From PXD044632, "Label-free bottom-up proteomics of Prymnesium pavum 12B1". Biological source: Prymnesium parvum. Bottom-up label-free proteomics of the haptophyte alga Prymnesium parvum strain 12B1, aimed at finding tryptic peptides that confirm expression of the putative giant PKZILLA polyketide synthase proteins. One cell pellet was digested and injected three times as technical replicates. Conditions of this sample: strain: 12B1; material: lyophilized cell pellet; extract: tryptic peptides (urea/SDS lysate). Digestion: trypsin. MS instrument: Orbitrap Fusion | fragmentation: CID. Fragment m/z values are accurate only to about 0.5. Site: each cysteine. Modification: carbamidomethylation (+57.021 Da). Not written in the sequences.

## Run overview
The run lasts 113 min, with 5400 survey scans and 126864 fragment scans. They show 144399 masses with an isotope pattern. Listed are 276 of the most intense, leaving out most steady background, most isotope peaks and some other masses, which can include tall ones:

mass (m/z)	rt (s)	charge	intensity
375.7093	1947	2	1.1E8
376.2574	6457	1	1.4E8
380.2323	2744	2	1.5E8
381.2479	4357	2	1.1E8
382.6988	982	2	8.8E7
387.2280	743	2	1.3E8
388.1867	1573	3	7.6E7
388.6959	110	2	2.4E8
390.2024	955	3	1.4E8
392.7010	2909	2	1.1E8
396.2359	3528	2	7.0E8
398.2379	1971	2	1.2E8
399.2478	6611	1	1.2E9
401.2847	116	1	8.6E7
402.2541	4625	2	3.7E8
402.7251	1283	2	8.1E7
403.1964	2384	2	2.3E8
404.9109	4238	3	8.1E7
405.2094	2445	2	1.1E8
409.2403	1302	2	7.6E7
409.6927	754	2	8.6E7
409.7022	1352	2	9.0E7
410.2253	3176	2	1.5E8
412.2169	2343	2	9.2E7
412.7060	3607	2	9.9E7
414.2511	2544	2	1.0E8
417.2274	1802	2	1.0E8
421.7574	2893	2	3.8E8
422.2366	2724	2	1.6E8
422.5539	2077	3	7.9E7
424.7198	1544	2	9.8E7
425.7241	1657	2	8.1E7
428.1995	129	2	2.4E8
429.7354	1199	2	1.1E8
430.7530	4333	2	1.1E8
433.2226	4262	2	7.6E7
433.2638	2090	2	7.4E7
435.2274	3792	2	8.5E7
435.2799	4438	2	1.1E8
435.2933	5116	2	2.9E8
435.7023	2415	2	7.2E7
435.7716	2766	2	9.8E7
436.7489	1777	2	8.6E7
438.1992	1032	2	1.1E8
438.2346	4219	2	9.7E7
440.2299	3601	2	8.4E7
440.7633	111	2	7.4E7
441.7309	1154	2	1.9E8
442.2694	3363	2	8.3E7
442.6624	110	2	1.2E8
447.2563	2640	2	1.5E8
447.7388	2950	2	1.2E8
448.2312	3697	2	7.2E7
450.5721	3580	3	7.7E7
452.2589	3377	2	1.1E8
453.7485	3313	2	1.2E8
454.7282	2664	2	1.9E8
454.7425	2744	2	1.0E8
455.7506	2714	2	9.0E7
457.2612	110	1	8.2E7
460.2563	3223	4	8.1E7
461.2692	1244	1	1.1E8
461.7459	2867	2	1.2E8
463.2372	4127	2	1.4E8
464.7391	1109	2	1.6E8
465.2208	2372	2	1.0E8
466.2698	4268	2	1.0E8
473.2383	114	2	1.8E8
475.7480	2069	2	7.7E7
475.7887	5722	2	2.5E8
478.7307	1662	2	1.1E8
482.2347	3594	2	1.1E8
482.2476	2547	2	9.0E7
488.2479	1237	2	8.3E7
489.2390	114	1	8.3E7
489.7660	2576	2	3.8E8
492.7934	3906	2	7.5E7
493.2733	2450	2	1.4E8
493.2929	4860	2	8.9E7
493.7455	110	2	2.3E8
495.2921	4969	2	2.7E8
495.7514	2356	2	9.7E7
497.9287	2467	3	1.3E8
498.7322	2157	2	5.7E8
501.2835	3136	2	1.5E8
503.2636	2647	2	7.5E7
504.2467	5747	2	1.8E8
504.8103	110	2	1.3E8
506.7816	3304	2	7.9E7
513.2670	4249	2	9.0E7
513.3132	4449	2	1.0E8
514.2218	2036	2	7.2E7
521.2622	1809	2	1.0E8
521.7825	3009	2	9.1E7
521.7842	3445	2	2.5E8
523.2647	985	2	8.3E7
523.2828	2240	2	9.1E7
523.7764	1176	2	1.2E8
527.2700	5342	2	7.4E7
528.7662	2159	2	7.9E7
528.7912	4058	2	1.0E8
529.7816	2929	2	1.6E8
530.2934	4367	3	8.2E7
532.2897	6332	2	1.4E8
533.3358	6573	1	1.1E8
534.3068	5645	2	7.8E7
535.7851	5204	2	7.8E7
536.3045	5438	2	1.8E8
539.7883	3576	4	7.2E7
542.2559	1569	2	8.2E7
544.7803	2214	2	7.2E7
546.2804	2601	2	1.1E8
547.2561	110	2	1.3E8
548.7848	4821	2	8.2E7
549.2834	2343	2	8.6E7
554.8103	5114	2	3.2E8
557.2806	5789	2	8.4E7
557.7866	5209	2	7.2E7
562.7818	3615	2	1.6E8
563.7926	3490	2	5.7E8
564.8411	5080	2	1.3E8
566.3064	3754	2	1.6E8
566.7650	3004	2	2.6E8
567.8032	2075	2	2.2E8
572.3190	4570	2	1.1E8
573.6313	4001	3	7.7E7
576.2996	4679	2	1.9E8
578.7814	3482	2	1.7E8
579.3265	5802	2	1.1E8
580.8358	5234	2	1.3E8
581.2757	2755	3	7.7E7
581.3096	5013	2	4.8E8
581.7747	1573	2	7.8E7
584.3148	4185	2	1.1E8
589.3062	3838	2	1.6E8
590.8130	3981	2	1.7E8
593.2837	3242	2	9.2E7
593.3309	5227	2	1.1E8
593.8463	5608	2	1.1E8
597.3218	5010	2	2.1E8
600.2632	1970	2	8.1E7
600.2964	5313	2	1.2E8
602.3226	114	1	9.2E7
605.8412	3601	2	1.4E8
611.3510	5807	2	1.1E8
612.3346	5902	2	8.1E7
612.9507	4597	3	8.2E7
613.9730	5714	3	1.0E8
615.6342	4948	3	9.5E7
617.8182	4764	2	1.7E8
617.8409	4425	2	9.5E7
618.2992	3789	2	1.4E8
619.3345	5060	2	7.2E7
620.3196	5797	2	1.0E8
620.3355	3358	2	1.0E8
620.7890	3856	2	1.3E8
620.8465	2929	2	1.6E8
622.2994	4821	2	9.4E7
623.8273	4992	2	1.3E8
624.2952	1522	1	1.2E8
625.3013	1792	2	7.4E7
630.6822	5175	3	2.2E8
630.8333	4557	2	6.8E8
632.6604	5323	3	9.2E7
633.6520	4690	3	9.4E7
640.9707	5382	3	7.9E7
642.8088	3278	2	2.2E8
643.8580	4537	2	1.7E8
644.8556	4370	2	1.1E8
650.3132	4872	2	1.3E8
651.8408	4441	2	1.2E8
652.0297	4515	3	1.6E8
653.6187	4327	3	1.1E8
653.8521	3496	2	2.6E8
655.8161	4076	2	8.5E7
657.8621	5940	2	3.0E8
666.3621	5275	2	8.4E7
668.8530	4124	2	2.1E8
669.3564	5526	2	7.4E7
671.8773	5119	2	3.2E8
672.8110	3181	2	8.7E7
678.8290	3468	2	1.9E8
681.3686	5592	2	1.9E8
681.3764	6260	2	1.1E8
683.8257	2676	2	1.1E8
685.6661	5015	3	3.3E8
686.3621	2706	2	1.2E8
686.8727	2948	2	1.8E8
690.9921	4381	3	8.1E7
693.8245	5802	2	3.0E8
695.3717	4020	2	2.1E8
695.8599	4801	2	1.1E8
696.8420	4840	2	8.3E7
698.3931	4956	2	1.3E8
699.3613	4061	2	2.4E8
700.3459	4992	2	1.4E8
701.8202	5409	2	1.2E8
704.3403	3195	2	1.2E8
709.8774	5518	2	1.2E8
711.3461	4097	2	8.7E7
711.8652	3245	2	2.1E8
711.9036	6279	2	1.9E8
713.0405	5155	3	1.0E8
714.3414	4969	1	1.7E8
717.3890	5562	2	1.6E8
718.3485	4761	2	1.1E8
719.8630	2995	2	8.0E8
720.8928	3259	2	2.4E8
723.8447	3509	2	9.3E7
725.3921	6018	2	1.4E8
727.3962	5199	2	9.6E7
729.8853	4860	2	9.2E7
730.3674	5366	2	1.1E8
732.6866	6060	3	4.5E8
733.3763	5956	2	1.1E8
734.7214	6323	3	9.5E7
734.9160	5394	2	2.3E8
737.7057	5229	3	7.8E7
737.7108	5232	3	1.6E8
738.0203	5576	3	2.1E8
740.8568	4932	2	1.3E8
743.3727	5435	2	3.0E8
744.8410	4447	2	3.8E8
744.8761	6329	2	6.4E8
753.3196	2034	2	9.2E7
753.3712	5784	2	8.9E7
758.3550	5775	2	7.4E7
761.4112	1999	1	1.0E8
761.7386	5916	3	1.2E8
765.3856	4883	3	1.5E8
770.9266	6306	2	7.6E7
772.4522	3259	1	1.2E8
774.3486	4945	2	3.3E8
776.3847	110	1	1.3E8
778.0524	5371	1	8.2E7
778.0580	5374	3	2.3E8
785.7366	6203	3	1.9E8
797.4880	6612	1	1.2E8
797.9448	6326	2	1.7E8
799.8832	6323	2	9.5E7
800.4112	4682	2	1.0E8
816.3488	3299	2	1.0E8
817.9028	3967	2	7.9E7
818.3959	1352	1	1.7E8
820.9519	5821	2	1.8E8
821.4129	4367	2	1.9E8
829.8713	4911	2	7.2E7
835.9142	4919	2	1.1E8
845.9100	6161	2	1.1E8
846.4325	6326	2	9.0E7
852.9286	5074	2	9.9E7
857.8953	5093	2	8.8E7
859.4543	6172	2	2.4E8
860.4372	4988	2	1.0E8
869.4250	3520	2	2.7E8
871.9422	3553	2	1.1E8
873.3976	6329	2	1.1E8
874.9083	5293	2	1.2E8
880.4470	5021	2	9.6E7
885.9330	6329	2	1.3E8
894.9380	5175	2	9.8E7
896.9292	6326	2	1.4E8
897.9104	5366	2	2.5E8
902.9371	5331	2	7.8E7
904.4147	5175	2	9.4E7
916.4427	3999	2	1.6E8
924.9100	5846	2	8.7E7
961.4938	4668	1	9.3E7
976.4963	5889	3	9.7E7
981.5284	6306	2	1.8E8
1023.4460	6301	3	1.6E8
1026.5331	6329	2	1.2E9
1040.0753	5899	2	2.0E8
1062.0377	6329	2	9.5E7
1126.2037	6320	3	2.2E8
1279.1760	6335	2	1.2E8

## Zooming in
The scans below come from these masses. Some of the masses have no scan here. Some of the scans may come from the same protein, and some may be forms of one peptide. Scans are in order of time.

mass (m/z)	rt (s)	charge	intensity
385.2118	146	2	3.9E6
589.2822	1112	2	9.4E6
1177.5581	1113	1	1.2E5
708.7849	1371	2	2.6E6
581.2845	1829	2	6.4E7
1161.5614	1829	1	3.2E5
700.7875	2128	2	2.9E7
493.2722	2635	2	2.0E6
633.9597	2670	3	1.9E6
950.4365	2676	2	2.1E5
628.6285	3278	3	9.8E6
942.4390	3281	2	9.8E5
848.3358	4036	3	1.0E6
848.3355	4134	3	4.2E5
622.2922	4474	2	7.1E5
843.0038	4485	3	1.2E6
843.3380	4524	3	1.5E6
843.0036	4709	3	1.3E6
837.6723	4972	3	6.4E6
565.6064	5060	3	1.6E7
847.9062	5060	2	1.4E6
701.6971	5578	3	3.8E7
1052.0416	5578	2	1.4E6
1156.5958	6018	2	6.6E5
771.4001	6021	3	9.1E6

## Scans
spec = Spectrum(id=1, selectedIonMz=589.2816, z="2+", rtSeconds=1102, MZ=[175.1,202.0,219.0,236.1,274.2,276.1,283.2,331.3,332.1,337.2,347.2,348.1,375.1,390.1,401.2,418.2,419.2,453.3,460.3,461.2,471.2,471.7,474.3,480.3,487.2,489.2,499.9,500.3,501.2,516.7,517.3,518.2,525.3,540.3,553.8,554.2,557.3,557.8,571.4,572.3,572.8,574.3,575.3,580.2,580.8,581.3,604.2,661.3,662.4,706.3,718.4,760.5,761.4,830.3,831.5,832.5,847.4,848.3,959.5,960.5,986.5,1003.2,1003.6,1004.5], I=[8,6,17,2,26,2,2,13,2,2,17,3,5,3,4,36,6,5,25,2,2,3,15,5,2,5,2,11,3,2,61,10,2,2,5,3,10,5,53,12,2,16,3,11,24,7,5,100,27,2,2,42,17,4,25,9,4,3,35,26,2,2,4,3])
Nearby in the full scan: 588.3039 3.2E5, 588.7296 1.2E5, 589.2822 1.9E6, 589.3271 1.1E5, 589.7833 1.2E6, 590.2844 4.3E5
Best hit: AM(ox)QAVSNEGVR (99%)
From: GS catalytic domain-containing protein (AB1Y20_014018, A0AB34II45)
Ions assigned: 661.3 (y6); 517.3 (b5); 760.5 (y7); 418.2 (b4); 959.5 (y9); 662.4 (y6 iso1); 274.2 (y2); 960.5 (y9 iso1); 460.3 (y4); 831.5 (y8); 347.2 (b3); 219.0 (b2); 761.4 (y7 iso1); 574.3 (y5); 331.3 (y3); 580.2 (p-H2O 2+); 500.3 (b5-NH3); 518.2 (b5 iso1); 557.3 (y5-NH3); 832.5 (y8 iso1); 175.1 (y1); 419.2 (b4 iso1); 604.2 (b6); 480.3 (y9 2+); 553.8 (y10 2+); 401.2 (b4-NH3); 1003.6 (b10); 830.3 (b8-NH3); 847.4 (b8); 1004.5 (b10 iso1); 390.1 (a4); 501.2 (b5-NH3 iso1); 575.3 (y5 iso1); 986.5 (b10-NH3); 718.4 (b7); 461.2 (y4 iso1)

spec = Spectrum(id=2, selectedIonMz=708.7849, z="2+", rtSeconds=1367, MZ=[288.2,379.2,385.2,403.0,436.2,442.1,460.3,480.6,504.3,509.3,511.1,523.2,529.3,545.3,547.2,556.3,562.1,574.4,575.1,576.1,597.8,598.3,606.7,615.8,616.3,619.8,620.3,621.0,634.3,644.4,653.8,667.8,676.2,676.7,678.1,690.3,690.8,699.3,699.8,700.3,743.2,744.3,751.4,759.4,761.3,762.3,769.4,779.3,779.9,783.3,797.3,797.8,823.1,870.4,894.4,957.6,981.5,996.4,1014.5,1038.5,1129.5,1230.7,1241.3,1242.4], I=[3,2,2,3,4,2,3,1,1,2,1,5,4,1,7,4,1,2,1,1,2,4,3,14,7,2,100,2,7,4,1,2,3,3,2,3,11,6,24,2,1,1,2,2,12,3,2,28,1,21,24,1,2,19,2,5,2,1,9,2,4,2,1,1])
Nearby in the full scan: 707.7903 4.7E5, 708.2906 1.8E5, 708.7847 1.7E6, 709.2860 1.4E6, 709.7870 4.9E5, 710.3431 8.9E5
Best hit: GETDGSSYPSGGM(ox)R (99%)
From: GS catalytic domain-containing protein (AB1Y20_014018, A0AB34II45)
Ions assigned: 620.3 (y6); 779.3 (b8-H2O); 699.8 (p-H2O 2+); 797.3 (b8); 783.3 (y7); 870.4 (y8); 615.8 (y12 2+); 1014.5 (y10); 634.3 (b7); 547.2 (b6); 616.3 (b7-H2O); 523.2 (y5); 957.6 (y9); 436.2 (y4); 1129.5 (y11); 556.3 (y11-H2O 2+); 529.3 (b6-H2O); 403.0 (b4); 460.3 (b5); 288.2 (b3); 379.2 (y3); 769.4 (a8); 894.4 (b9)

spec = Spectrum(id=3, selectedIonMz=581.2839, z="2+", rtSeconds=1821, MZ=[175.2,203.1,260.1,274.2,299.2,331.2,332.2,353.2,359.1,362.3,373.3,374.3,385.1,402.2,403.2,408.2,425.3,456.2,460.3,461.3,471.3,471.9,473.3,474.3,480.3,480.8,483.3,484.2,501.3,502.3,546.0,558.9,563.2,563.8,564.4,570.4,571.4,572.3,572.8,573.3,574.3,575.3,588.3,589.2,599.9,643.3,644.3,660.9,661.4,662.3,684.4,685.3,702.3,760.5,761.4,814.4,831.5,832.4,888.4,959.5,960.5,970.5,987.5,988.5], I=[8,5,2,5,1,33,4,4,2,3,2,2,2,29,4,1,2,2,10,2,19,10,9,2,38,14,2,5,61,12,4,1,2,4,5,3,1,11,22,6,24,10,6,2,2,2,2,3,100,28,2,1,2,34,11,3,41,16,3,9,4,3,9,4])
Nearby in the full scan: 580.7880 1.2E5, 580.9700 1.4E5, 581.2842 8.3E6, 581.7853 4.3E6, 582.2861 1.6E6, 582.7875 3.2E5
Compared with scan 1, the neutral mass is about 16.00 Da lighter. Recurring here: that scan's y2, y4, y5, y6, y7, y8, y9 and y9 2+. Moved by the same mass: scan 1's b2 to 203.1, b4 to 402.2, b5 to 501.3, b6 to 588.3, b7 to 702.3.
Best hit: AMQAVSNEGVR (99%)
From: GS catalytic domain-containing protein (AB1Y20_014018, A0AB34II45)
Ions assigned: 661.4 (y6); 501.3 (b5); 831.5 (y8); 480.3 (y9 2+); 760.5 (y7); 331.2 (y3 or b3); 402.2 (b4); 662.3 (y6 iso1); 574.3 (y5); 471.3 (y9-H2O 2+); 832.4 (y8 iso1); 502.3 (b5 iso1); 761.4 (y7 iso1); 572.3 (p-H2O 2+); 460.3 (y4); 575.3 (y5 iso1); 473.3 (a5); 987.5 (b10); 959.5 (y9); 588.3 (b6); 203.1 (b2); 484.2 (b5-NH3); 274.2 (y2); 546.0 (y10 2+); 403.2 (b4 iso1); 988.5 (b10 iso1); 960.5 (y9 iso1); 970.5 (b10-NH3); 570.4 (b6-H2O); 888.4 (b9); 461.3 (y4 iso1); 702.3 (b7); 385.1 (b4-NH3); 589.2 (b6 iso1); 684.4 (b7-H2O); 483.3 (b5-H2O)

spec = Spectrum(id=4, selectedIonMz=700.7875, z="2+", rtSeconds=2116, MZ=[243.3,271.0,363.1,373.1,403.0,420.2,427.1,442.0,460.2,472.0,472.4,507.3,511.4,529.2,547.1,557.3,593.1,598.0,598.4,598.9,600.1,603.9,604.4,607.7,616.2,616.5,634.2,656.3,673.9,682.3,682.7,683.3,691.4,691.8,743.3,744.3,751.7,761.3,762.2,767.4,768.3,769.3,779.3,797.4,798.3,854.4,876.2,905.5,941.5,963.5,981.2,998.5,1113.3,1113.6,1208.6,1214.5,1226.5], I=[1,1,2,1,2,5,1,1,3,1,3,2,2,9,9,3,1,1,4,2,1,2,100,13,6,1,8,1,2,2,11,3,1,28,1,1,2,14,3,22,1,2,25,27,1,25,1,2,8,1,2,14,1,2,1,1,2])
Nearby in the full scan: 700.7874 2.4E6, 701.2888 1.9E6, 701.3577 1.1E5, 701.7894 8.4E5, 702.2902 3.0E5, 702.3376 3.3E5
Relative to scan 2, the neutral mass is about 15.99 Da lighter. Recurring here: scan 2's b4, b5, b6, b7 and b8. Moved by the same mass: scan 2's y4 to 420.2, y5 to 507.3, y6 to 604.4, y7 to 767.4, y8 to 854.4.
Best hit: GETDGSSYPSGGMR (99%)
From: GS catalytic domain-containing protein (AB1Y20_014018, A0AB34II45)
Ions assigned: 604.4 (y6); 691.8 (p-H2O 2+); 797.4 (b8); 854.4 (y8); 779.3 (b8-H2O); 767.4 (y7); 998.5 (y10); 607.7 (y12 2+); 547.1 (b6); 529.2 (b6-H2O); 634.2 (b7); 941.5 (y9); 616.2 (b7-H2O); 420.2 (y4); 557.3 (y11 2+); 460.2 (b5); 403.0 (b4); 507.3 (y5); 1113.6 (y11); 1226.5 (b13); 768.3 (y7 iso1); 798.3 (b8 iso1)

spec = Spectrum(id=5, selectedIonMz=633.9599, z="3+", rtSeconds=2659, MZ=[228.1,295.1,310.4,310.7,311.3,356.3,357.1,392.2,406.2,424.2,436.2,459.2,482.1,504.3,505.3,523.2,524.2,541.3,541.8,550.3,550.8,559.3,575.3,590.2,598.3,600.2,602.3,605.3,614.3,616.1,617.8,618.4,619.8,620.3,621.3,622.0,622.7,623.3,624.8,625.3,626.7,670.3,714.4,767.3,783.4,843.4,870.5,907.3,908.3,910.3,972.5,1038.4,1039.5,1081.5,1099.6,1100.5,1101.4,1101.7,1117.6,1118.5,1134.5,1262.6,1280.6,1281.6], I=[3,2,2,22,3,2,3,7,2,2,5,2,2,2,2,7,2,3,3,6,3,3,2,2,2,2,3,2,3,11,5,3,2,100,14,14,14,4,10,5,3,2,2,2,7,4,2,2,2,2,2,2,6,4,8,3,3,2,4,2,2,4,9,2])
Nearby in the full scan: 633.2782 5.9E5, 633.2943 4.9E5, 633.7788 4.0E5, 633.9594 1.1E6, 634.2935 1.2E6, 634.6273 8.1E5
Compared with scan 2, this peptide measures about 483.30 Da heavier. The peaks in common include scan 2's y4, y5, y6, y7 and y12 2+. Shifted by that mass: scan 2's b7 to 1117.6 (b11 here), b8 to 1280.6 (b12 here).
Best hit: ELLKGETDGSSYPSGGM(ox)R (90%)
From: GS catalytic domain-containing protein (AB1Y20_014018, A0AB34II45)
Ions assigned: 620.3 (y6); 310.7 (y6 2+); 621.3 (y6 iso1); 616.1 (y12 2+); 1280.6 (b12); 1099.6 (b11-H2O); 392.2 (y7 2+); 523.2 (y5); 783.4 (y7); 550.3 (b11-H2O 2+); 436.2 (y4); 1117.6 (b11); 1262.6 (b12-H2O); 541.3 (b5); 559.3 (b11 2+); 602.3 (y6-H2O); 505.3 (y5-H2O); 1281.6 (b12 iso1); 356.3 (b3); 524.2 (y5 iso1); 1118.5 (b11 iso1)

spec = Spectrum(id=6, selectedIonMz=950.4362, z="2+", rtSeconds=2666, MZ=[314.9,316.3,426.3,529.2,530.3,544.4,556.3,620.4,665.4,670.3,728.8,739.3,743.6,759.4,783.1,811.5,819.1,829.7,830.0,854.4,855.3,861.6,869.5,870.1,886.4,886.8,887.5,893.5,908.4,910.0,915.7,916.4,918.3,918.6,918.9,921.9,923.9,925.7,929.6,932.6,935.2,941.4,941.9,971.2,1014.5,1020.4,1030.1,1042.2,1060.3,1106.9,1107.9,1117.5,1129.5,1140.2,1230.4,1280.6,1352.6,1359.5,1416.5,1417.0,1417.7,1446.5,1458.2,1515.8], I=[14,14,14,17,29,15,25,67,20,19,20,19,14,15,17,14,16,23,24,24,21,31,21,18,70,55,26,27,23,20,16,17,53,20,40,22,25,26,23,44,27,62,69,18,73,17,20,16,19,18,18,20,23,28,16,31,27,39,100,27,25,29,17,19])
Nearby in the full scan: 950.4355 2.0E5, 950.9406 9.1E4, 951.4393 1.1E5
Same neutral mass as scan 5, in a different charge state and at about the same time. Recurring here: that scan's b11, b12 and y6.
Best hit: ELLKGETDGSSYPSGGM(ox)R (99%)
From: GS catalytic domain-containing protein (AB1Y20_014018, A0AB34II45)
Ions assigned: 1416.5 (y14); 1014.5 (y10); 886.4 (b8); 941.9 (p-H2O 2+); 620.4 (y6); 1359.5 (y13); 1280.6 (b12); 1129.5 (y11); 829.7 (y16 2+); 869.5 (b8-NH3); 1117.5 (b11); 670.3 (b6); 1230.4 (y12)

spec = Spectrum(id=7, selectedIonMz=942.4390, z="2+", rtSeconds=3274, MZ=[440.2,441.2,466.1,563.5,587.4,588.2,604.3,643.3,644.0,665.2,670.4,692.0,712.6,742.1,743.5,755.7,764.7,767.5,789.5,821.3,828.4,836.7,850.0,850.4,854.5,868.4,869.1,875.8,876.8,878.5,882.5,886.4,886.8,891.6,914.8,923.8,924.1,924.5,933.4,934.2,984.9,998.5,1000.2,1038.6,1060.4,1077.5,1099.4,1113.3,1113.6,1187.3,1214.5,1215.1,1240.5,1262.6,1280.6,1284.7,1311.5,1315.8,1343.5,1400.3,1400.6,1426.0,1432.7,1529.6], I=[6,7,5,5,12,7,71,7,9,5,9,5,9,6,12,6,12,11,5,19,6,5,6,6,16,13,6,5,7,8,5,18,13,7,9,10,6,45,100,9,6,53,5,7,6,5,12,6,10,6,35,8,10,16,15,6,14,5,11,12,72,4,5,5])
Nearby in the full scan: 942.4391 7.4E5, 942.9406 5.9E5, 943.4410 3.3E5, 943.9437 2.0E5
Against scan 6, this peptide measures about 15.99 Da lighter. The peaks in common include that scan's b6, b8 and b12. Moved by the same mass: scan 6's y6 to 604.3, y10 to 998.5, y11 to 1113.6, y12 to 1214.5, y13 to 1343.5.
Best hit: ELLKGETDGSSYPSGGMR (99%)
From: GS catalytic domain-containing protein (AB1Y20_014018, A0AB34II45)
Ions assigned: 933.4 (p-H2O 2+); 1400.6 (y14); 604.3 (y6); 998.5 (y10); 924.5 (y9-NH3); 1214.5 (y12); 821.3 (y16 2+); 886.4 (b8); 854.5 (y8); 1262.6 (b12-H2O); 1280.6 (b12); 868.4 (b8-H2O); 743.5 (a7); 764.7 (y15 2+); 587.4 (y6-NH3); 1099.4 (b11-H2O); 1343.5 (y13); 767.5 (y7); 1113.6 (y11); 670.4 (b6)

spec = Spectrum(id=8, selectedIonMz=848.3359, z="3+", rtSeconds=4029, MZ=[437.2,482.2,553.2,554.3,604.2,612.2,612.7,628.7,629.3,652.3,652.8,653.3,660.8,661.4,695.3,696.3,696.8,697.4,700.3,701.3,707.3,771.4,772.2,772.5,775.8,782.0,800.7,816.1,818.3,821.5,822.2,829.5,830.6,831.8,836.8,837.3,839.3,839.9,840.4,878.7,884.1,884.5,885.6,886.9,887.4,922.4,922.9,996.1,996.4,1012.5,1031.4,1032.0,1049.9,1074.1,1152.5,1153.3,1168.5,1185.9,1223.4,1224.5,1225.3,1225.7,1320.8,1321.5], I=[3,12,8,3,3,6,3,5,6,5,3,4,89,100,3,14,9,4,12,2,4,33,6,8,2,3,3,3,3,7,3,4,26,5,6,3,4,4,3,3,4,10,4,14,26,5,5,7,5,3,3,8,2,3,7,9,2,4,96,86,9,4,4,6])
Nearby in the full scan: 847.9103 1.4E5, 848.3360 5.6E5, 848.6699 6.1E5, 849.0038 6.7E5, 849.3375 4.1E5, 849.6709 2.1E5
Best hit: GQEMCDHYMAPPNQLAM(ox)ACM(ox)R (99%)
From: GS catalytic domain-containing protein (AB1Y20_014018, A0AB34II45)
Ions assigned: 1223.4 (b10 or y10); 660.8 (y11 2+ or b11 2+); 771.4 (y6); 830.6 (b14 2+); 696.3 (y12 2+); 886.9 (b15 2+); 700.3 (y5); 482.2 (y3); 884.5 (y7); 553.2 (y4); 996.1 (b17 2+); 1152.5 (b9); 772.2 (y6 iso1); 922.4 (b16 2+); 885.6 (y7 iso1); 1031.4 (b18 2+); 1012.5 (y8); 554.3 (y4 iso1); 701.3 (y5 iso1)

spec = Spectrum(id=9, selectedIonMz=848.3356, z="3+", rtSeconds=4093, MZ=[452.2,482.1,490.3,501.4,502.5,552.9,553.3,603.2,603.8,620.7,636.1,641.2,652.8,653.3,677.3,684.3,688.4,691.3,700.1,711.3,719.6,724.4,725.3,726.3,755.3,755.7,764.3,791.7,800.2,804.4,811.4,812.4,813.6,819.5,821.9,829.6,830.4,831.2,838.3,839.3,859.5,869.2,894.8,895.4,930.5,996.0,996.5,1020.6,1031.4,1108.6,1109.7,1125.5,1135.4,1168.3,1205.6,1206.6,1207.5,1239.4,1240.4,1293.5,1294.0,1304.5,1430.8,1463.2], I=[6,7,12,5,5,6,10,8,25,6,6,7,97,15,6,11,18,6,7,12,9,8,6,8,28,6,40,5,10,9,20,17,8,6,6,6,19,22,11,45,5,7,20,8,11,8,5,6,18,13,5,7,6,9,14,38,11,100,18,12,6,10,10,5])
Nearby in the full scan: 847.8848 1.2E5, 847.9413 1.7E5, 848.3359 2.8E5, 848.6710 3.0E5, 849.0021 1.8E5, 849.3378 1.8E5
Same precursor as scan 8. A modification may sit on another residue here, which would move the fragments between the two sites. Recurring here: that scan's b17 2+, b18 2+, y3 and y4.
Best hit: GQEM(ox)CDHYMAPPNQLAMACM(ox)R (70%); alternatively GQEMCDHYM(ox)APPNQLAMACM(ox)R (20%)
These differ only in where the modification sits.
From: GS catalytic domain-containing protein (AB1Y20_014018, A0AB34II45)
Ions assigned (top candidate): 1239.4 (b10); 652.8 (y11 2+); 755.3 (y6); 894.8 (b15 2+); 688.4 (y12 2+); 1031.4 (b18 2+); 1240.4 (b10 iso1); 684.3 (y5); 930.5 (b16 2+); 838.3 (b14 2+); 553.3 (y4); 1304.5 (y11); 1168.3 (b9); 996.0 (b17 2+); 603.2 (y15 3+); 482.1 (y3); 996.5 (y8)

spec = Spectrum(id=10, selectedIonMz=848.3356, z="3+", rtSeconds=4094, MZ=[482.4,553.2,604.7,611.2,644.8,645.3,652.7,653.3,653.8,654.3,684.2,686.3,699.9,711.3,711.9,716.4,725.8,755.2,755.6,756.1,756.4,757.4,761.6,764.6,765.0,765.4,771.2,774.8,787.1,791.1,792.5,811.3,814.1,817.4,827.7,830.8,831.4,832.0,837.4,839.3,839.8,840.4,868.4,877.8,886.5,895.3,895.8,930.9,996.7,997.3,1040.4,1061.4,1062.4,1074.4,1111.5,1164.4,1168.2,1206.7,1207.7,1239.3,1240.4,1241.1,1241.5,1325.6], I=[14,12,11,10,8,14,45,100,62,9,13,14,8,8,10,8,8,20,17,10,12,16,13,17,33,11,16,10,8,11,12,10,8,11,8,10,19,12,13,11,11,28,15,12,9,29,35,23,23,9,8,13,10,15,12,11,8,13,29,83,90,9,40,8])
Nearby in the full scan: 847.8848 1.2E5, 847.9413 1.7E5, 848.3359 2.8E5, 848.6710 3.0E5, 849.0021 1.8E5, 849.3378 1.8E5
Best hit: GQEMCDHYM(ox)APPNQLAMACM(ox)R (50%); alternatively GQEM(ox)CDHYMAPPNQLAMACM(ox)R (45%)
These differ only in where the modification sits.
From: GS catalytic domain-containing protein (AB1Y20_014018, A0AB34II45)
Ions assigned (top candidate): 1239.3 (b10); 652.7 (y11 2+); 1207.7 (y10); 895.3 (b15 2+); 840.4 (b7-H2O); 996.7 (y8); 755.6 (y6); 868.4 (y7); 482.4 (y3); 553.2 (y4); 604.7 (y10 2+); 787.1 (y19 3+); 1040.4 (y17-H2O 2+)

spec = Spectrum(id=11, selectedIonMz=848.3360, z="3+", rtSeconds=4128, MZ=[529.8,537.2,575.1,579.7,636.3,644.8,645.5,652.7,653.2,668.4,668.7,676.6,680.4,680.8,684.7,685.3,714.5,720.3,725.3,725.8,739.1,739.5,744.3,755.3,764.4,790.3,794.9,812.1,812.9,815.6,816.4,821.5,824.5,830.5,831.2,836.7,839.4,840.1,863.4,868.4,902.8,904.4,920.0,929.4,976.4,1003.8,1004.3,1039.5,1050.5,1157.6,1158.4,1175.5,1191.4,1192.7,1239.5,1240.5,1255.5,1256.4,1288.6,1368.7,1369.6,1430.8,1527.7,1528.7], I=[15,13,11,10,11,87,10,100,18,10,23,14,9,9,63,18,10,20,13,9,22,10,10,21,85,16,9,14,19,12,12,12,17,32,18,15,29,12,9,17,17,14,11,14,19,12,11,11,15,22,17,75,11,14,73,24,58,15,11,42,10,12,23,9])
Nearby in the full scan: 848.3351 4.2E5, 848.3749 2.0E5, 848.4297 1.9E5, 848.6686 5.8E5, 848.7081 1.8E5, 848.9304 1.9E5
Best hit: GQEM(ox)CDHYM(ox)APPNQLAMACMR (85%)
From: GS catalytic domain-containing protein (AB1Y20_014018, A0AB34II45)
Ions assigned: 644.8 (y11 2+); 1255.5 (b10); 720.3 (b6-NH3); 902.8 (b15 2+); 1256.4 (b10 iso1); 904.4 (y15 2+); 725.3 (b12 2+); 537.2 (y4); 1003.8 (b17 2+); 1288.6 (y11); 1191.4 (y10); 1039.5 (b18 2+); 739.5 (y6); 668.4 (y5); 680.4 (y12 2+)

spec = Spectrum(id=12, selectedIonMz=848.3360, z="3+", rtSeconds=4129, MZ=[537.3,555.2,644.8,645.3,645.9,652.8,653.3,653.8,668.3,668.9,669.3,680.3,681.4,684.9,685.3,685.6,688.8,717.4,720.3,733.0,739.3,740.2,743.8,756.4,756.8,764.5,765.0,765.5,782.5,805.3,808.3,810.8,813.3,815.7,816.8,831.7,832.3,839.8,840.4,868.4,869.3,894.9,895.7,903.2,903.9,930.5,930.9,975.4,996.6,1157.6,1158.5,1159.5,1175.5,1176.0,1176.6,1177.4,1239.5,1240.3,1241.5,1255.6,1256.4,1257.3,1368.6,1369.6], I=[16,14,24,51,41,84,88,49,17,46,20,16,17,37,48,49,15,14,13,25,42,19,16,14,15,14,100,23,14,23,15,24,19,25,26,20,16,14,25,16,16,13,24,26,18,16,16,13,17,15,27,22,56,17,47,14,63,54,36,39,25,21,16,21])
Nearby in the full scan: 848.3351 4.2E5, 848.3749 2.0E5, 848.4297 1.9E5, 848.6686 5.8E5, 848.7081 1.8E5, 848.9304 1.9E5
Best hit: GQEM(ox)CDHYMAPPNQLAM(ox)ACMR (70%); alternatively GQEM(ox)CDHYM(ox)APPNQLAMACMR (15%); alternatively GQEMCDHYM(ox)APPNQLAM(ox)ACMR (10%)
These differ only in where the modification sits.
From: GS catalytic domain-containing protein (AB1Y20_014018, A0AB34II45)
Ions assigned (top candidate): 653.3 (y11 2+); 1239.5 (b10); 1240.3 (b10 iso1); 668.9 (b11 2+); 765.5 (b13-H2O 2+); 903.9 (y15 2+); 996.6 (y8); 930.9 (b16 2+); 868.4 (y7); 537.3 (y4); 717.4 (b12 2+); 894.9 (b15 2+); 720.3 (b6-NH3)

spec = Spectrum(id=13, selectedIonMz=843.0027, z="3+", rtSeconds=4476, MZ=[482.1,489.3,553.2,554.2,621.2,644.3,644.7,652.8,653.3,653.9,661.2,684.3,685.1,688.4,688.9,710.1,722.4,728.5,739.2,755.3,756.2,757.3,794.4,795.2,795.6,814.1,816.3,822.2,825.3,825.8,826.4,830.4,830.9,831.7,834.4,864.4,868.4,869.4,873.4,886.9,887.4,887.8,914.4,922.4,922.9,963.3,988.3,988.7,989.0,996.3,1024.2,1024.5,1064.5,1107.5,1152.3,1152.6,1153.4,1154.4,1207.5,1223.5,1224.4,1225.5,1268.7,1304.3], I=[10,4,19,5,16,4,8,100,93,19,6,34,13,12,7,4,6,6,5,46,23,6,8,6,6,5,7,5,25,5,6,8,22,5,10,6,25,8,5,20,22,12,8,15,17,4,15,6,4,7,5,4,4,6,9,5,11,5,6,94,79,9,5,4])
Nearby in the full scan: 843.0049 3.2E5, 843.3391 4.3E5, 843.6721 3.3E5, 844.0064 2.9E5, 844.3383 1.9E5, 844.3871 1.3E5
Relative to scan 8, the neutral mass is about 16.00 Da lighter. Shared peaks include scan 8's b9, b15 2+, b16 2+, y3 and y4. Shifted by that mass, divided by the ion's charge: scan 8's b17 2+ to 988.3, y5 to 684.3, y6 to 755.3, y7 to 868.4, y12 2+ to 688.4.
Best hit: GQEMCDHYMAPPNQLAMACM(ox)R (90%)
From: GS catalytic domain-containing protein (AB1Y20_014018, A0AB34II45)
Ions assigned: 652.8 (y11 2+); 1223.5 (b10); 1224.4 (b10 iso1); 755.3 (y6); 684.3 (y5); 868.4 (y7); 756.2 (y6 iso1); 886.9 (b15 2+); 553.2 (y4); 922.9 (b16 2+); 988.3 (b17 2+); 685.1 (y5 iso1); 688.4 (y12 2+); 482.1 (y3); 1152.3 (b9); 869.4 (y7 iso1); 1207.5 (y10); 554.2 (y4 iso1)

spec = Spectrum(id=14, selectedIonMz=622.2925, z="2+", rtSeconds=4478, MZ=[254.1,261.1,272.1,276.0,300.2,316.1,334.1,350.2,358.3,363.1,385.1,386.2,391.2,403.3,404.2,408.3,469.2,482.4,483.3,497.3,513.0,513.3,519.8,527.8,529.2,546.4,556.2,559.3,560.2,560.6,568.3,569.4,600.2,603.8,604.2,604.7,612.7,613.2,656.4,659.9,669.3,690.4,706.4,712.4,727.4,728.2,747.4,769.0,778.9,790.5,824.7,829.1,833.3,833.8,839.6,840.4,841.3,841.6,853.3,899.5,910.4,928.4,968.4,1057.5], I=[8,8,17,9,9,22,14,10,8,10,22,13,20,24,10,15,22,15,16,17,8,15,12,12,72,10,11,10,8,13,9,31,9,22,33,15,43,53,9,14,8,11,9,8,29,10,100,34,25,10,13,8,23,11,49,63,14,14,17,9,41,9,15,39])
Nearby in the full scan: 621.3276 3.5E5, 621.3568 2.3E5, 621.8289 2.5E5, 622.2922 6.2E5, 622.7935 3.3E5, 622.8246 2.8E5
Best hit: VSFYGDALDEK (99%)
From: GS catalytic domain-containing protein (AB1Y20_014018, A0AB34II45)
Ions assigned: 747.4 (y7); 529.2 (y9 2+); 613.2 (p-H2O 2+); 910.4 (y8); 1057.5 (y9); 469.2 (a4); 316.1 (b3-H2O); 391.2 (y3); 497.3 (b4); 853.3 (b8); 968.4 (b9); 334.1 (b3); 690.4 (y6); 276.0 (y2); 712.4 (a7); 669.3 (b6)

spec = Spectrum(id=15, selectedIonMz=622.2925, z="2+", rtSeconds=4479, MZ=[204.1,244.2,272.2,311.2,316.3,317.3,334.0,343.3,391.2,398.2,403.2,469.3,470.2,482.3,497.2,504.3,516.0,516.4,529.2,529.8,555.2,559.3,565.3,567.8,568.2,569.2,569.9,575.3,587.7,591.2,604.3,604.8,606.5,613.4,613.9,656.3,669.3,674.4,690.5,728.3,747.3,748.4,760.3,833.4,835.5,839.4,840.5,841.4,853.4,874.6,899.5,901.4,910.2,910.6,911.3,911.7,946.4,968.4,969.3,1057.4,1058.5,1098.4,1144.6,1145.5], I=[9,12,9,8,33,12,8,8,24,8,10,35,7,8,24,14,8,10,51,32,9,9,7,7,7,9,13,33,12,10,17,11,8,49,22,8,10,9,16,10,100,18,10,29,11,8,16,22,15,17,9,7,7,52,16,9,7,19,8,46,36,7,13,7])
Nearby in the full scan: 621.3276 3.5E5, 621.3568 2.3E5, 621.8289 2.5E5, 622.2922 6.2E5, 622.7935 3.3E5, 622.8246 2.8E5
The same precursor as scan 14 and at about the same time. The peaks in common include scan 14's b8, b9, y3, y6, y7, y8, y9 and y9 2+.
Best hit: VSFYGDALDEK (99%)
From: GS catalytic domain-containing protein (AB1Y20_014018, A0AB34II45)
Ions assigned: 747.3 (y7); 910.6 (y8); 529.2 (y9 2+); 613.4 (p-H2O 2+); 1057.4 (y9); 1058.5 (y9 iso1); 469.3 (a4); 316.3 (b3-H2O); 575.3 (y5); 391.2 (y3); 497.2 (b4); 968.4 (b9); 748.4 (y7 iso1); 690.5 (y6); 853.4 (b8); 504.3 (y4); 1144.6 (y10); 835.5 (b8-H2O); 669.3 (b6); 969.3 (b9 iso1); 334.0 (b3); 1145.5 (y10 iso1)

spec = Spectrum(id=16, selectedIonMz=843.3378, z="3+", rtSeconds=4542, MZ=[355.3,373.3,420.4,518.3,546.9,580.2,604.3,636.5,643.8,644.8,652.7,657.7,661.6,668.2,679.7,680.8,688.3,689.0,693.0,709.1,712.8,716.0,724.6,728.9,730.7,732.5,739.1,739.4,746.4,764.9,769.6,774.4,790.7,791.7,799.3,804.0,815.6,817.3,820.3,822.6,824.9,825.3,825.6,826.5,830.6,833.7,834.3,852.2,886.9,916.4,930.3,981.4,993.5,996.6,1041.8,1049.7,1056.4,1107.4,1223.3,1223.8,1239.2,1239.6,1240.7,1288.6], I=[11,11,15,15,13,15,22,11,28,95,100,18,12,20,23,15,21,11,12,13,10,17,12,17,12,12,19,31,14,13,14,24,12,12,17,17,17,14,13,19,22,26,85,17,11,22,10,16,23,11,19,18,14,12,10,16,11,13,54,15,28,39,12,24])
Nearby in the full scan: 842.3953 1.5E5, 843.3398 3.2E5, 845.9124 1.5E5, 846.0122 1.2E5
Best hit: GQEMCDHYM(ox)APPNQLAMACMR picked at isotope +1 (30%); alternatively GQEMCDHYMAPP(ox)NQLAMACMR picked at isotope +1 (30%); alternatively GQEM(ox)CDHYMAPPNQLAMACMR picked at isotope +1 (15%); alternatively GQEMCDHYMAP(ox)PNQLAMACMR picked at isotope +1 (5%)
These differ only in where the modification sits.
From: GS catalytic domain-containing protein (AB1Y20_014018, A0AB34II45), if the peptide is right
Ions assigned (top candidate): 644.8 (y11 2+); 1239.6 (b10); 739.4 (y6); 1288.6 (y11); 774.4 (b13 2+); 668.2 (y5); 930.3 (b16 2+); 852.2 (y7); 1240.7 (b10 iso1); 834.3 (y7-H2O)

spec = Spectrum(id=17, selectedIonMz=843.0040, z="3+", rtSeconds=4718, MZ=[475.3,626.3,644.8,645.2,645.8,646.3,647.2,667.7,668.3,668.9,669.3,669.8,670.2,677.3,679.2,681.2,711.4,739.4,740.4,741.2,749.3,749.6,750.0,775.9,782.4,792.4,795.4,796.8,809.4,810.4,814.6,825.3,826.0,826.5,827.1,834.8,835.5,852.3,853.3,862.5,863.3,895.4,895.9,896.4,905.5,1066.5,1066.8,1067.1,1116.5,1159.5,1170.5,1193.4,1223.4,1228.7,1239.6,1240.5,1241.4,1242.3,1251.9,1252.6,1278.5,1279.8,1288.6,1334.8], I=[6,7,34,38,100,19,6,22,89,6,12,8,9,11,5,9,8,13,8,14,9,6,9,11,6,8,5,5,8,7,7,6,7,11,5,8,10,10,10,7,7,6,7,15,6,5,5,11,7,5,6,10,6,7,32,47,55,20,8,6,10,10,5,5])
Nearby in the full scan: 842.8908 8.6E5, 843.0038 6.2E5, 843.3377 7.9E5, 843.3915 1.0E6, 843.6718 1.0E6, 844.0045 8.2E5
Relative to scan 11, the neutral mass is about 16.00 Da lighter. The peaks in common include scan 11's y5, y6, y11 and y11 2+. Moved by the same mass, divided by the ion's charge: that scan's b10 to 1239.6, y15 2+ to 896.4.
Best hit: GQEM(ox)CDHYMAPPNQLAMACMR (75%); alternatively GQEMCDHYM(ox)APPNQLAMACMR (15%)
These differ only in where the modification sits.
From: GS catalytic domain-containing protein (AB1Y20_014018, A0AB34II45)
Ions assigned (top candidate): 668.3 (y5); 645.2 (y11 2+); 1239.6 (b10); 896.4 (y15 2+); 739.4 (y6); 835.5 (y7-NH3); 852.3 (y7); 1288.6 (y11)

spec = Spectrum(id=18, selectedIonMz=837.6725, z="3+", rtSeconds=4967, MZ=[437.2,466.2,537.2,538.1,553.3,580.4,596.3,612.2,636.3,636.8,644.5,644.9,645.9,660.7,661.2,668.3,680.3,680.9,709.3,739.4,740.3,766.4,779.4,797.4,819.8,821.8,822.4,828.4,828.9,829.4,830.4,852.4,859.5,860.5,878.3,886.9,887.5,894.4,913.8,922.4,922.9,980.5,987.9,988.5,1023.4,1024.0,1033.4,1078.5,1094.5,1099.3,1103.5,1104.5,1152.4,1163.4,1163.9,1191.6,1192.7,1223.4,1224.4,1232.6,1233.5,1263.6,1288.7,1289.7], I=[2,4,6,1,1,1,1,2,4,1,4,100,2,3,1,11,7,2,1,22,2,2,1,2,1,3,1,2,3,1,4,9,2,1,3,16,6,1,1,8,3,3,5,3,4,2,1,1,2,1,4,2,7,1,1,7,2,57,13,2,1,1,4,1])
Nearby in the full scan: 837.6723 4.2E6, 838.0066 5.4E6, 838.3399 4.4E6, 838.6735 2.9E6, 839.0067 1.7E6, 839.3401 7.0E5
Relative to scan 13, this peptide measures about 15.99 Da lighter. Recurring here: scan 13's b9, b10, b15 2+, b16 2+ and b17 2+. Moved by the same mass: that scan's y3 to 466.2, y4 to 537.2, y5 to 668.3, y6 to 739.4, y7 to 852.4.
Best hit: GQEMCDHYMAPPNQLAMACMR (99%)
From: GS catalytic domain-containing protein (AB1Y20_014018, A0AB34II45)
Ions assigned: 644.9 (y11 2+); 1223.4 (b10); 739.4 (y6); 886.9 (b15 2+); 1224.4 (b10 iso1); 668.3 (y5); 852.4 (y7); 922.4 (b16 2+); 680.3 (y12 2+); 1191.6 (y10); 1152.4 (b9); 537.2 (y4); 987.9 (b17 2+); 1288.7 (y11); 1103.5 (b19 2+); 1023.4 (b18 2+); 466.2 (y3); 980.5 (y8); 660.7 (b11 2+); 1094.5 (y9); 766.4 (b13 2+); 740.3 (y6 iso1); 1192.7 (y10 iso1); 1289.7 (y11 iso1); 538.1 (y4 iso1)

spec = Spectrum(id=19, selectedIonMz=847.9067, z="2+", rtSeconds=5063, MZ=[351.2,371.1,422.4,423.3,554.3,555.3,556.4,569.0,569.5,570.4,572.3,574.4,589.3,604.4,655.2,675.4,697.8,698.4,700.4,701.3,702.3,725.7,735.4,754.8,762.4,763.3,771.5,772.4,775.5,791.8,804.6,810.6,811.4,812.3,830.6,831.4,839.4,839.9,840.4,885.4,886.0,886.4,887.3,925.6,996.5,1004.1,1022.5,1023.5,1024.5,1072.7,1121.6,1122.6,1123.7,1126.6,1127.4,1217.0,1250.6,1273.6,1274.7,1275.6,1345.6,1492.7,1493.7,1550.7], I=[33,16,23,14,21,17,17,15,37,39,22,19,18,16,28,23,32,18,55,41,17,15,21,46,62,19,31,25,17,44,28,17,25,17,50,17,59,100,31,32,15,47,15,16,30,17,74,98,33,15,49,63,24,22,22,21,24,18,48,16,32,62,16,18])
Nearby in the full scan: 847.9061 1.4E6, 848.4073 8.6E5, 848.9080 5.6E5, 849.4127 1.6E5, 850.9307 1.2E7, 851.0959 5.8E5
Best hit: LGMSGQVHNAMFAFGK (99%)
From: GS catalytic domain-containing protein (AB1Y20_014018, A0AB34II45)
Ions assigned: 1022.5 (y9); 700.4 (y6); 1121.6 (y10); 569.5 (y5); 351.2 (y3); 885.4 (y8); 771.5 (y7); 422.4 (y4); 1126.6 (b11); 574.4 (b6); 1273.6 (b12); 810.6 (b8); 371.1 (b4-H2O)

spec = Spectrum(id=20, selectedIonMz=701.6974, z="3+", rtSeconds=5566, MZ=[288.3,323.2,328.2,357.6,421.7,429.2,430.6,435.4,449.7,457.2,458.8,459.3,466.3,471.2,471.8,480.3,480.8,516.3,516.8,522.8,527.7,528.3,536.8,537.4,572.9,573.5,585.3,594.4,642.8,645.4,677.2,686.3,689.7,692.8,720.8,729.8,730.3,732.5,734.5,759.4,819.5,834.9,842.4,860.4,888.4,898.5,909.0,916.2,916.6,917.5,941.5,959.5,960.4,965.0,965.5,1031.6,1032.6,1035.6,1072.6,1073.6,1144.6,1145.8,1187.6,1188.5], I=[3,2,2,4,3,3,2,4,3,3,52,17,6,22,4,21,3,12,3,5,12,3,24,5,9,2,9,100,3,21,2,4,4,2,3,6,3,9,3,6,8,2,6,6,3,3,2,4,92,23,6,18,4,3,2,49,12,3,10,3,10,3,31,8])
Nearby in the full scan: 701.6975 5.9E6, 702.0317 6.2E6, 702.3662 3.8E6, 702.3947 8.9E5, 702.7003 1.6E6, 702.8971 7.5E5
Best hit: ATHTAGGYTVLDPSSPIFLR (99%)
From: GS catalytic domain-containing protein (AB1Y20_014018, A0AB34II45)
Ions assigned: 594.4 (b12 2+); 916.6 (y8); 458.8 (y8 2+); 1031.6 (y9); 1187.6 (b12); 536.8 (b11 2+); 917.5 (y8 iso1); 471.2 (b10-H2O 2+); 480.3 (b10 2+); 645.4 (y5); 959.5 (b10); 527.7 (b11-H2O 2+); 1032.6 (y9 iso1); 516.3 (y9 2+); 1072.6 (b11); 1144.6 (y10); 732.5 (y6); 585.3 (b12-H2O 2+); 572.9 (y10 2+); 819.5 (y7); 1188.5 (b12 iso1); 860.4 (b9); 729.8 (b15 2+); 941.5 (b10-H2O); 759.4 (b8); 842.4 (b9-H2O); 960.4 (b10 iso1); 435.4 (y3); 686.3 (b14 2+); 1073.6 (b11 iso1); 1145.8 (y10 iso1); 965.0 (b19 2+); 642.8 (b13 2+); 288.3 (y2); 898.5 (y8-H2O); 323.2 (y5 2+); 834.9 (b17 2+)

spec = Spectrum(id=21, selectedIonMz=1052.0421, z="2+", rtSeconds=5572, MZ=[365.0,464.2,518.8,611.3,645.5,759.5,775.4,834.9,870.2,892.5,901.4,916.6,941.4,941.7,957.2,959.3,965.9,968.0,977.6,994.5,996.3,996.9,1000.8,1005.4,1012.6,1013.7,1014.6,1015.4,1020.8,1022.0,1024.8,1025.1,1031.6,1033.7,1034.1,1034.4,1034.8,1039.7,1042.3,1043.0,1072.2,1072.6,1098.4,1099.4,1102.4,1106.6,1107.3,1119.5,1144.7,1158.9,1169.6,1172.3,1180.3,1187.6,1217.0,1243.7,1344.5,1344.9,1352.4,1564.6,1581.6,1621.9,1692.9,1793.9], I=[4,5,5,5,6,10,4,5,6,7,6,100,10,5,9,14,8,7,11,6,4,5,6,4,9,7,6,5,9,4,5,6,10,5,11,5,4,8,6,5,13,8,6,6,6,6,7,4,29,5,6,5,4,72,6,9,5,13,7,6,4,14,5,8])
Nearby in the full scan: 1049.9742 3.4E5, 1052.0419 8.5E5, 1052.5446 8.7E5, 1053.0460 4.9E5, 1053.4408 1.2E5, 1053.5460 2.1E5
Same neutral mass as scan 20, in a different charge state and at about the same time. The peaks in common include that scan's b8, b10, b11, b12, y5, y8, y9 and y10.
Best hit: ATHTAGGYTVLDPSSPIFLR (99%)
From: GS catalytic domain-containing protein (AB1Y20_014018, A0AB34II45)
Ions assigned: 916.6 (y8); 1187.6 (b12); 1144.7 (y10); 959.3 (b10); 1621.9 (y15); 1344.9 (y12); 1031.6 (y9); 759.5 (b8); 941.4 (b10-H2O); 1243.7 (y11); 957.2 (y18-H2O 2+); 965.9 (y18 2+); 1793.9 (y17); 1072.6 (b11); 645.5 (y5); 1169.6 (b12-H2O); 1692.9 (y16); 464.2 (b5-H2O)

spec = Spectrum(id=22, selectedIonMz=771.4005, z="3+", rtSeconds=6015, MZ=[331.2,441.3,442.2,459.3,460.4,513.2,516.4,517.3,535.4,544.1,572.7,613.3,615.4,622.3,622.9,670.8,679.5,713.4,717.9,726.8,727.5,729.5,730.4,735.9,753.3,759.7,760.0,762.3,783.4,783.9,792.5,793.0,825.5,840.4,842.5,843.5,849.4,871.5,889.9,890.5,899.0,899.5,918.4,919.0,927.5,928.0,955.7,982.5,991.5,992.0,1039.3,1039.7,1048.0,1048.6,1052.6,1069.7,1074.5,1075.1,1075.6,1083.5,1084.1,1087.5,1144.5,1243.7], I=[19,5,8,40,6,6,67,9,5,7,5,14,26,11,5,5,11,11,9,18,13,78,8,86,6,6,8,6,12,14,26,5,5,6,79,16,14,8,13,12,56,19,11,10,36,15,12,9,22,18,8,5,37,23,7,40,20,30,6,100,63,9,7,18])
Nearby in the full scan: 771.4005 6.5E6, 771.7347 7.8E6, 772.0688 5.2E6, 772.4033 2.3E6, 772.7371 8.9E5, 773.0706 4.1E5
Best hit: HNNFSLGTDTGVNLLNVGQIAK (99%)
From: GS catalytic domain-containing protein (AB1Y20_014018, A0AB34II45)
Ions assigned: 1083.5 (b21 2+); 735.9 (b14 2+); 842.5 (y8); 729.5 (y7); 516.4 (y5); 899.0 (b17 2+); 1069.7 (y10); 459.3 (y4); 1048.0 (b20 2+); 927.5 (b18 2+); 792.5 (b15 2+); 615.4 (y6); 991.5 (b19 2+); 1074.5 (b21-H2O 2+); 331.2 (y3); 1243.7 (b12); 726.8 (b14-H2O 2+); 849.4 (b16 2+); 613.3 (y12 2+ or b12-H2O 2+); 889.9 (b17-H2O 2+); 955.7 (y9); 783.4 (b15-H2O 2+); 918.4 (b18-H2O 2+); 622.3 (b12 2+); 679.5 (b13 2+); 713.4 (b6); 517.3 (y5 iso1); 982.5 (b19-H2O 2+); 1087.5 (b10); 1039.3 (b20-H2O 2+); 730.4 (y7 iso1); 871.5 (b8); 1144.5 (b11); 1052.6 (y10-NH3); 753.3 (b7-NH3); 840.4 (b16-H2O 2+); 460.4 (y4 iso1); 513.2 (b4); 572.7 (b11 2+); 825.5 (y8-NH3); 441.3 (y4-H2O)

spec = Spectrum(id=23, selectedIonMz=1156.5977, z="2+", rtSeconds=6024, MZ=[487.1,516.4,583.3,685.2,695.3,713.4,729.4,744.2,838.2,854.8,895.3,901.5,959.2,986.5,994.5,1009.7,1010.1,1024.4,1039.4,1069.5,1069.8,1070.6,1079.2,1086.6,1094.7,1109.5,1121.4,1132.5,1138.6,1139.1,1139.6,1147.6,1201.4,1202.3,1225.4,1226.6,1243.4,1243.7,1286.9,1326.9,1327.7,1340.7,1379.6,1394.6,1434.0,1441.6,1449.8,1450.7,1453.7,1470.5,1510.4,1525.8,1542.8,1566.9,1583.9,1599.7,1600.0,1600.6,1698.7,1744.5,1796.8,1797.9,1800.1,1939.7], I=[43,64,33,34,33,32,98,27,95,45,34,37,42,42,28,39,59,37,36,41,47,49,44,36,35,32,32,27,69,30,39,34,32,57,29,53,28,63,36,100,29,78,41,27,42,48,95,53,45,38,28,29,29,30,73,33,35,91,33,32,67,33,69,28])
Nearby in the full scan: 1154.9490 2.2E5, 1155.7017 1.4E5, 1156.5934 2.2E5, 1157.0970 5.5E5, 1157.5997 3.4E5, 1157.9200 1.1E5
Same neutral mass as scan 22, in a different charge state and at about the same time. Recurring here: that scan's b6, b12, y5, y7 and y10.
Best hit: HNNFSLGTDTGVNLLNVGQIAK (90%)
From: GS catalytic domain-containing protein (AB1Y20_014018, A0AB34II45)
Ions assigned: 1326.9 (y13); 729.4 (y7); 1583.9 (b15); 1800.1 (y18); 1796.8 (b17); 516.4 (y5); 1243.7 (b12); 1070.6 (b10-NH3); 1441.6 (y14); 1069.8 (y10); 986.5 (b9); 1600.0 (y16); 1147.6 (p-H2O 2+); 1797.9 (b17 iso1); 695.3 (b6-H2O); 583.3 (b5-NH3); 713.4 (b6); 1525.8 (y15-NH3); 1542.8 (y15); 1225.4 (b12-H2O or y12)

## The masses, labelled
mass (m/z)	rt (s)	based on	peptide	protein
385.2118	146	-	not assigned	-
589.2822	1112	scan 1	AM(ox)QAVSNEGVR	GS catalytic domain-containing protein (A0AB34II45)
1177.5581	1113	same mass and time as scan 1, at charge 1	AM(ox)QAVSNEGVR	GS catalytic domain-containing protein (A0AB34II45)
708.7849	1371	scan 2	GETDGSSYPSGGM(ox)R	GS catalytic domain-containing protein (A0AB34II45)
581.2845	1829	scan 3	AMQAVSNEGVR	GS catalytic domain-containing protein (A0AB34II45)
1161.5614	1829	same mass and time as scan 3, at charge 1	AMQAVSNEGVR	GS catalytic domain-containing protein (A0AB34II45)
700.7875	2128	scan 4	GETDGSSYPSGGMR	GS catalytic domain-containing protein (A0AB34II45)
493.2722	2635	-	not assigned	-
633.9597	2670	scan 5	ELLKGETDGSSYPSGGM(ox)R	GS catalytic domain-containing protein (A0AB34II45)
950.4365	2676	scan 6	ELLKGETDGSSYPSGGM(ox)R	GS catalytic domain-containing protein (A0AB34II45)
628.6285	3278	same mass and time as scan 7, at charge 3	ELLKGETDGSSYPSGGMR	GS catalytic domain-containing protein (A0AB34II45)
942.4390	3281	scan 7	ELLKGETDGSSYPSGGMR	GS catalytic domain-containing protein (A0AB34II45)
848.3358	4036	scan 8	GQEMCDHYMAPPNQLAM(ox)ACM(ox)R	GS catalytic domain-containing protein (A0AB34II45)
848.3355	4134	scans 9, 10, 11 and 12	GQEM(ox)CDHYM(ox)APPNQLAMACMR	GS catalytic domain-containing protein (A0AB34II45)
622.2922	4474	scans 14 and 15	VSFYGDALDEK	GS catalytic domain-containing protein (A0AB34II45)
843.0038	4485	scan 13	GQEMCDHYMAPPNQLAMACM(ox)R	GS catalytic domain-containing protein (A0AB34II45)
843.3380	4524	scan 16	GQEMCDHYM(ox)APPNQLAMACMR picked at isotope +1 (only a guess)	GS catalytic domain-containing protein (A0AB34II45), if the peptide is right
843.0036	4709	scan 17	GQEM(ox)CDHYMAPPNQLAMACMR (site uncertain)	GS catalytic domain-containing protein (A0AB34II45)
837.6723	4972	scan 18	GQEMCDHYMAPPNQLAMACMR	GS catalytic domain-containing protein (A0AB34II45)
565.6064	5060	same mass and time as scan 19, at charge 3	LGMSGQVHNAMFAFGK	GS catalytic domain-containing protein (A0AB34II45)
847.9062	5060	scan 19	LGMSGQVHNAMFAFGK	GS catalytic domain-containing protein (A0AB34II45)
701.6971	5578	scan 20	ATHTAGGYTVLDPSSPIFLR	GS catalytic domain-containing protein (A0AB34II45)
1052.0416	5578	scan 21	ATHTAGGYTVLDPSSPIFLR	GS catalytic domain-containing protein (A0AB34II45)
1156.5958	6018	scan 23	HNNFSLGTDTGVNLLNVGQIAK	GS catalytic domain-containing protein (A0AB34II45)
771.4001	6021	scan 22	HNNFSLGTDTGVNLLNVGQIAK	GS catalytic domain-containing protein (A0AB34II45)

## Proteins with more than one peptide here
- Scans 1, 2, 3, 4, 5, 6, 7, 8, 9, 10, 11, 12, 13, 14, 15, 17, 18, 19, 20, 21, 22 and 23: 8 peptides of GS catalytic domain-containing protein (AB1Y20_014018, A0AB34II45). These scans cover residues 102-117, 130-167, 178-188, 194-204, 255-275 and 350-371 of its 707 residues. Scan 16 may belong here too.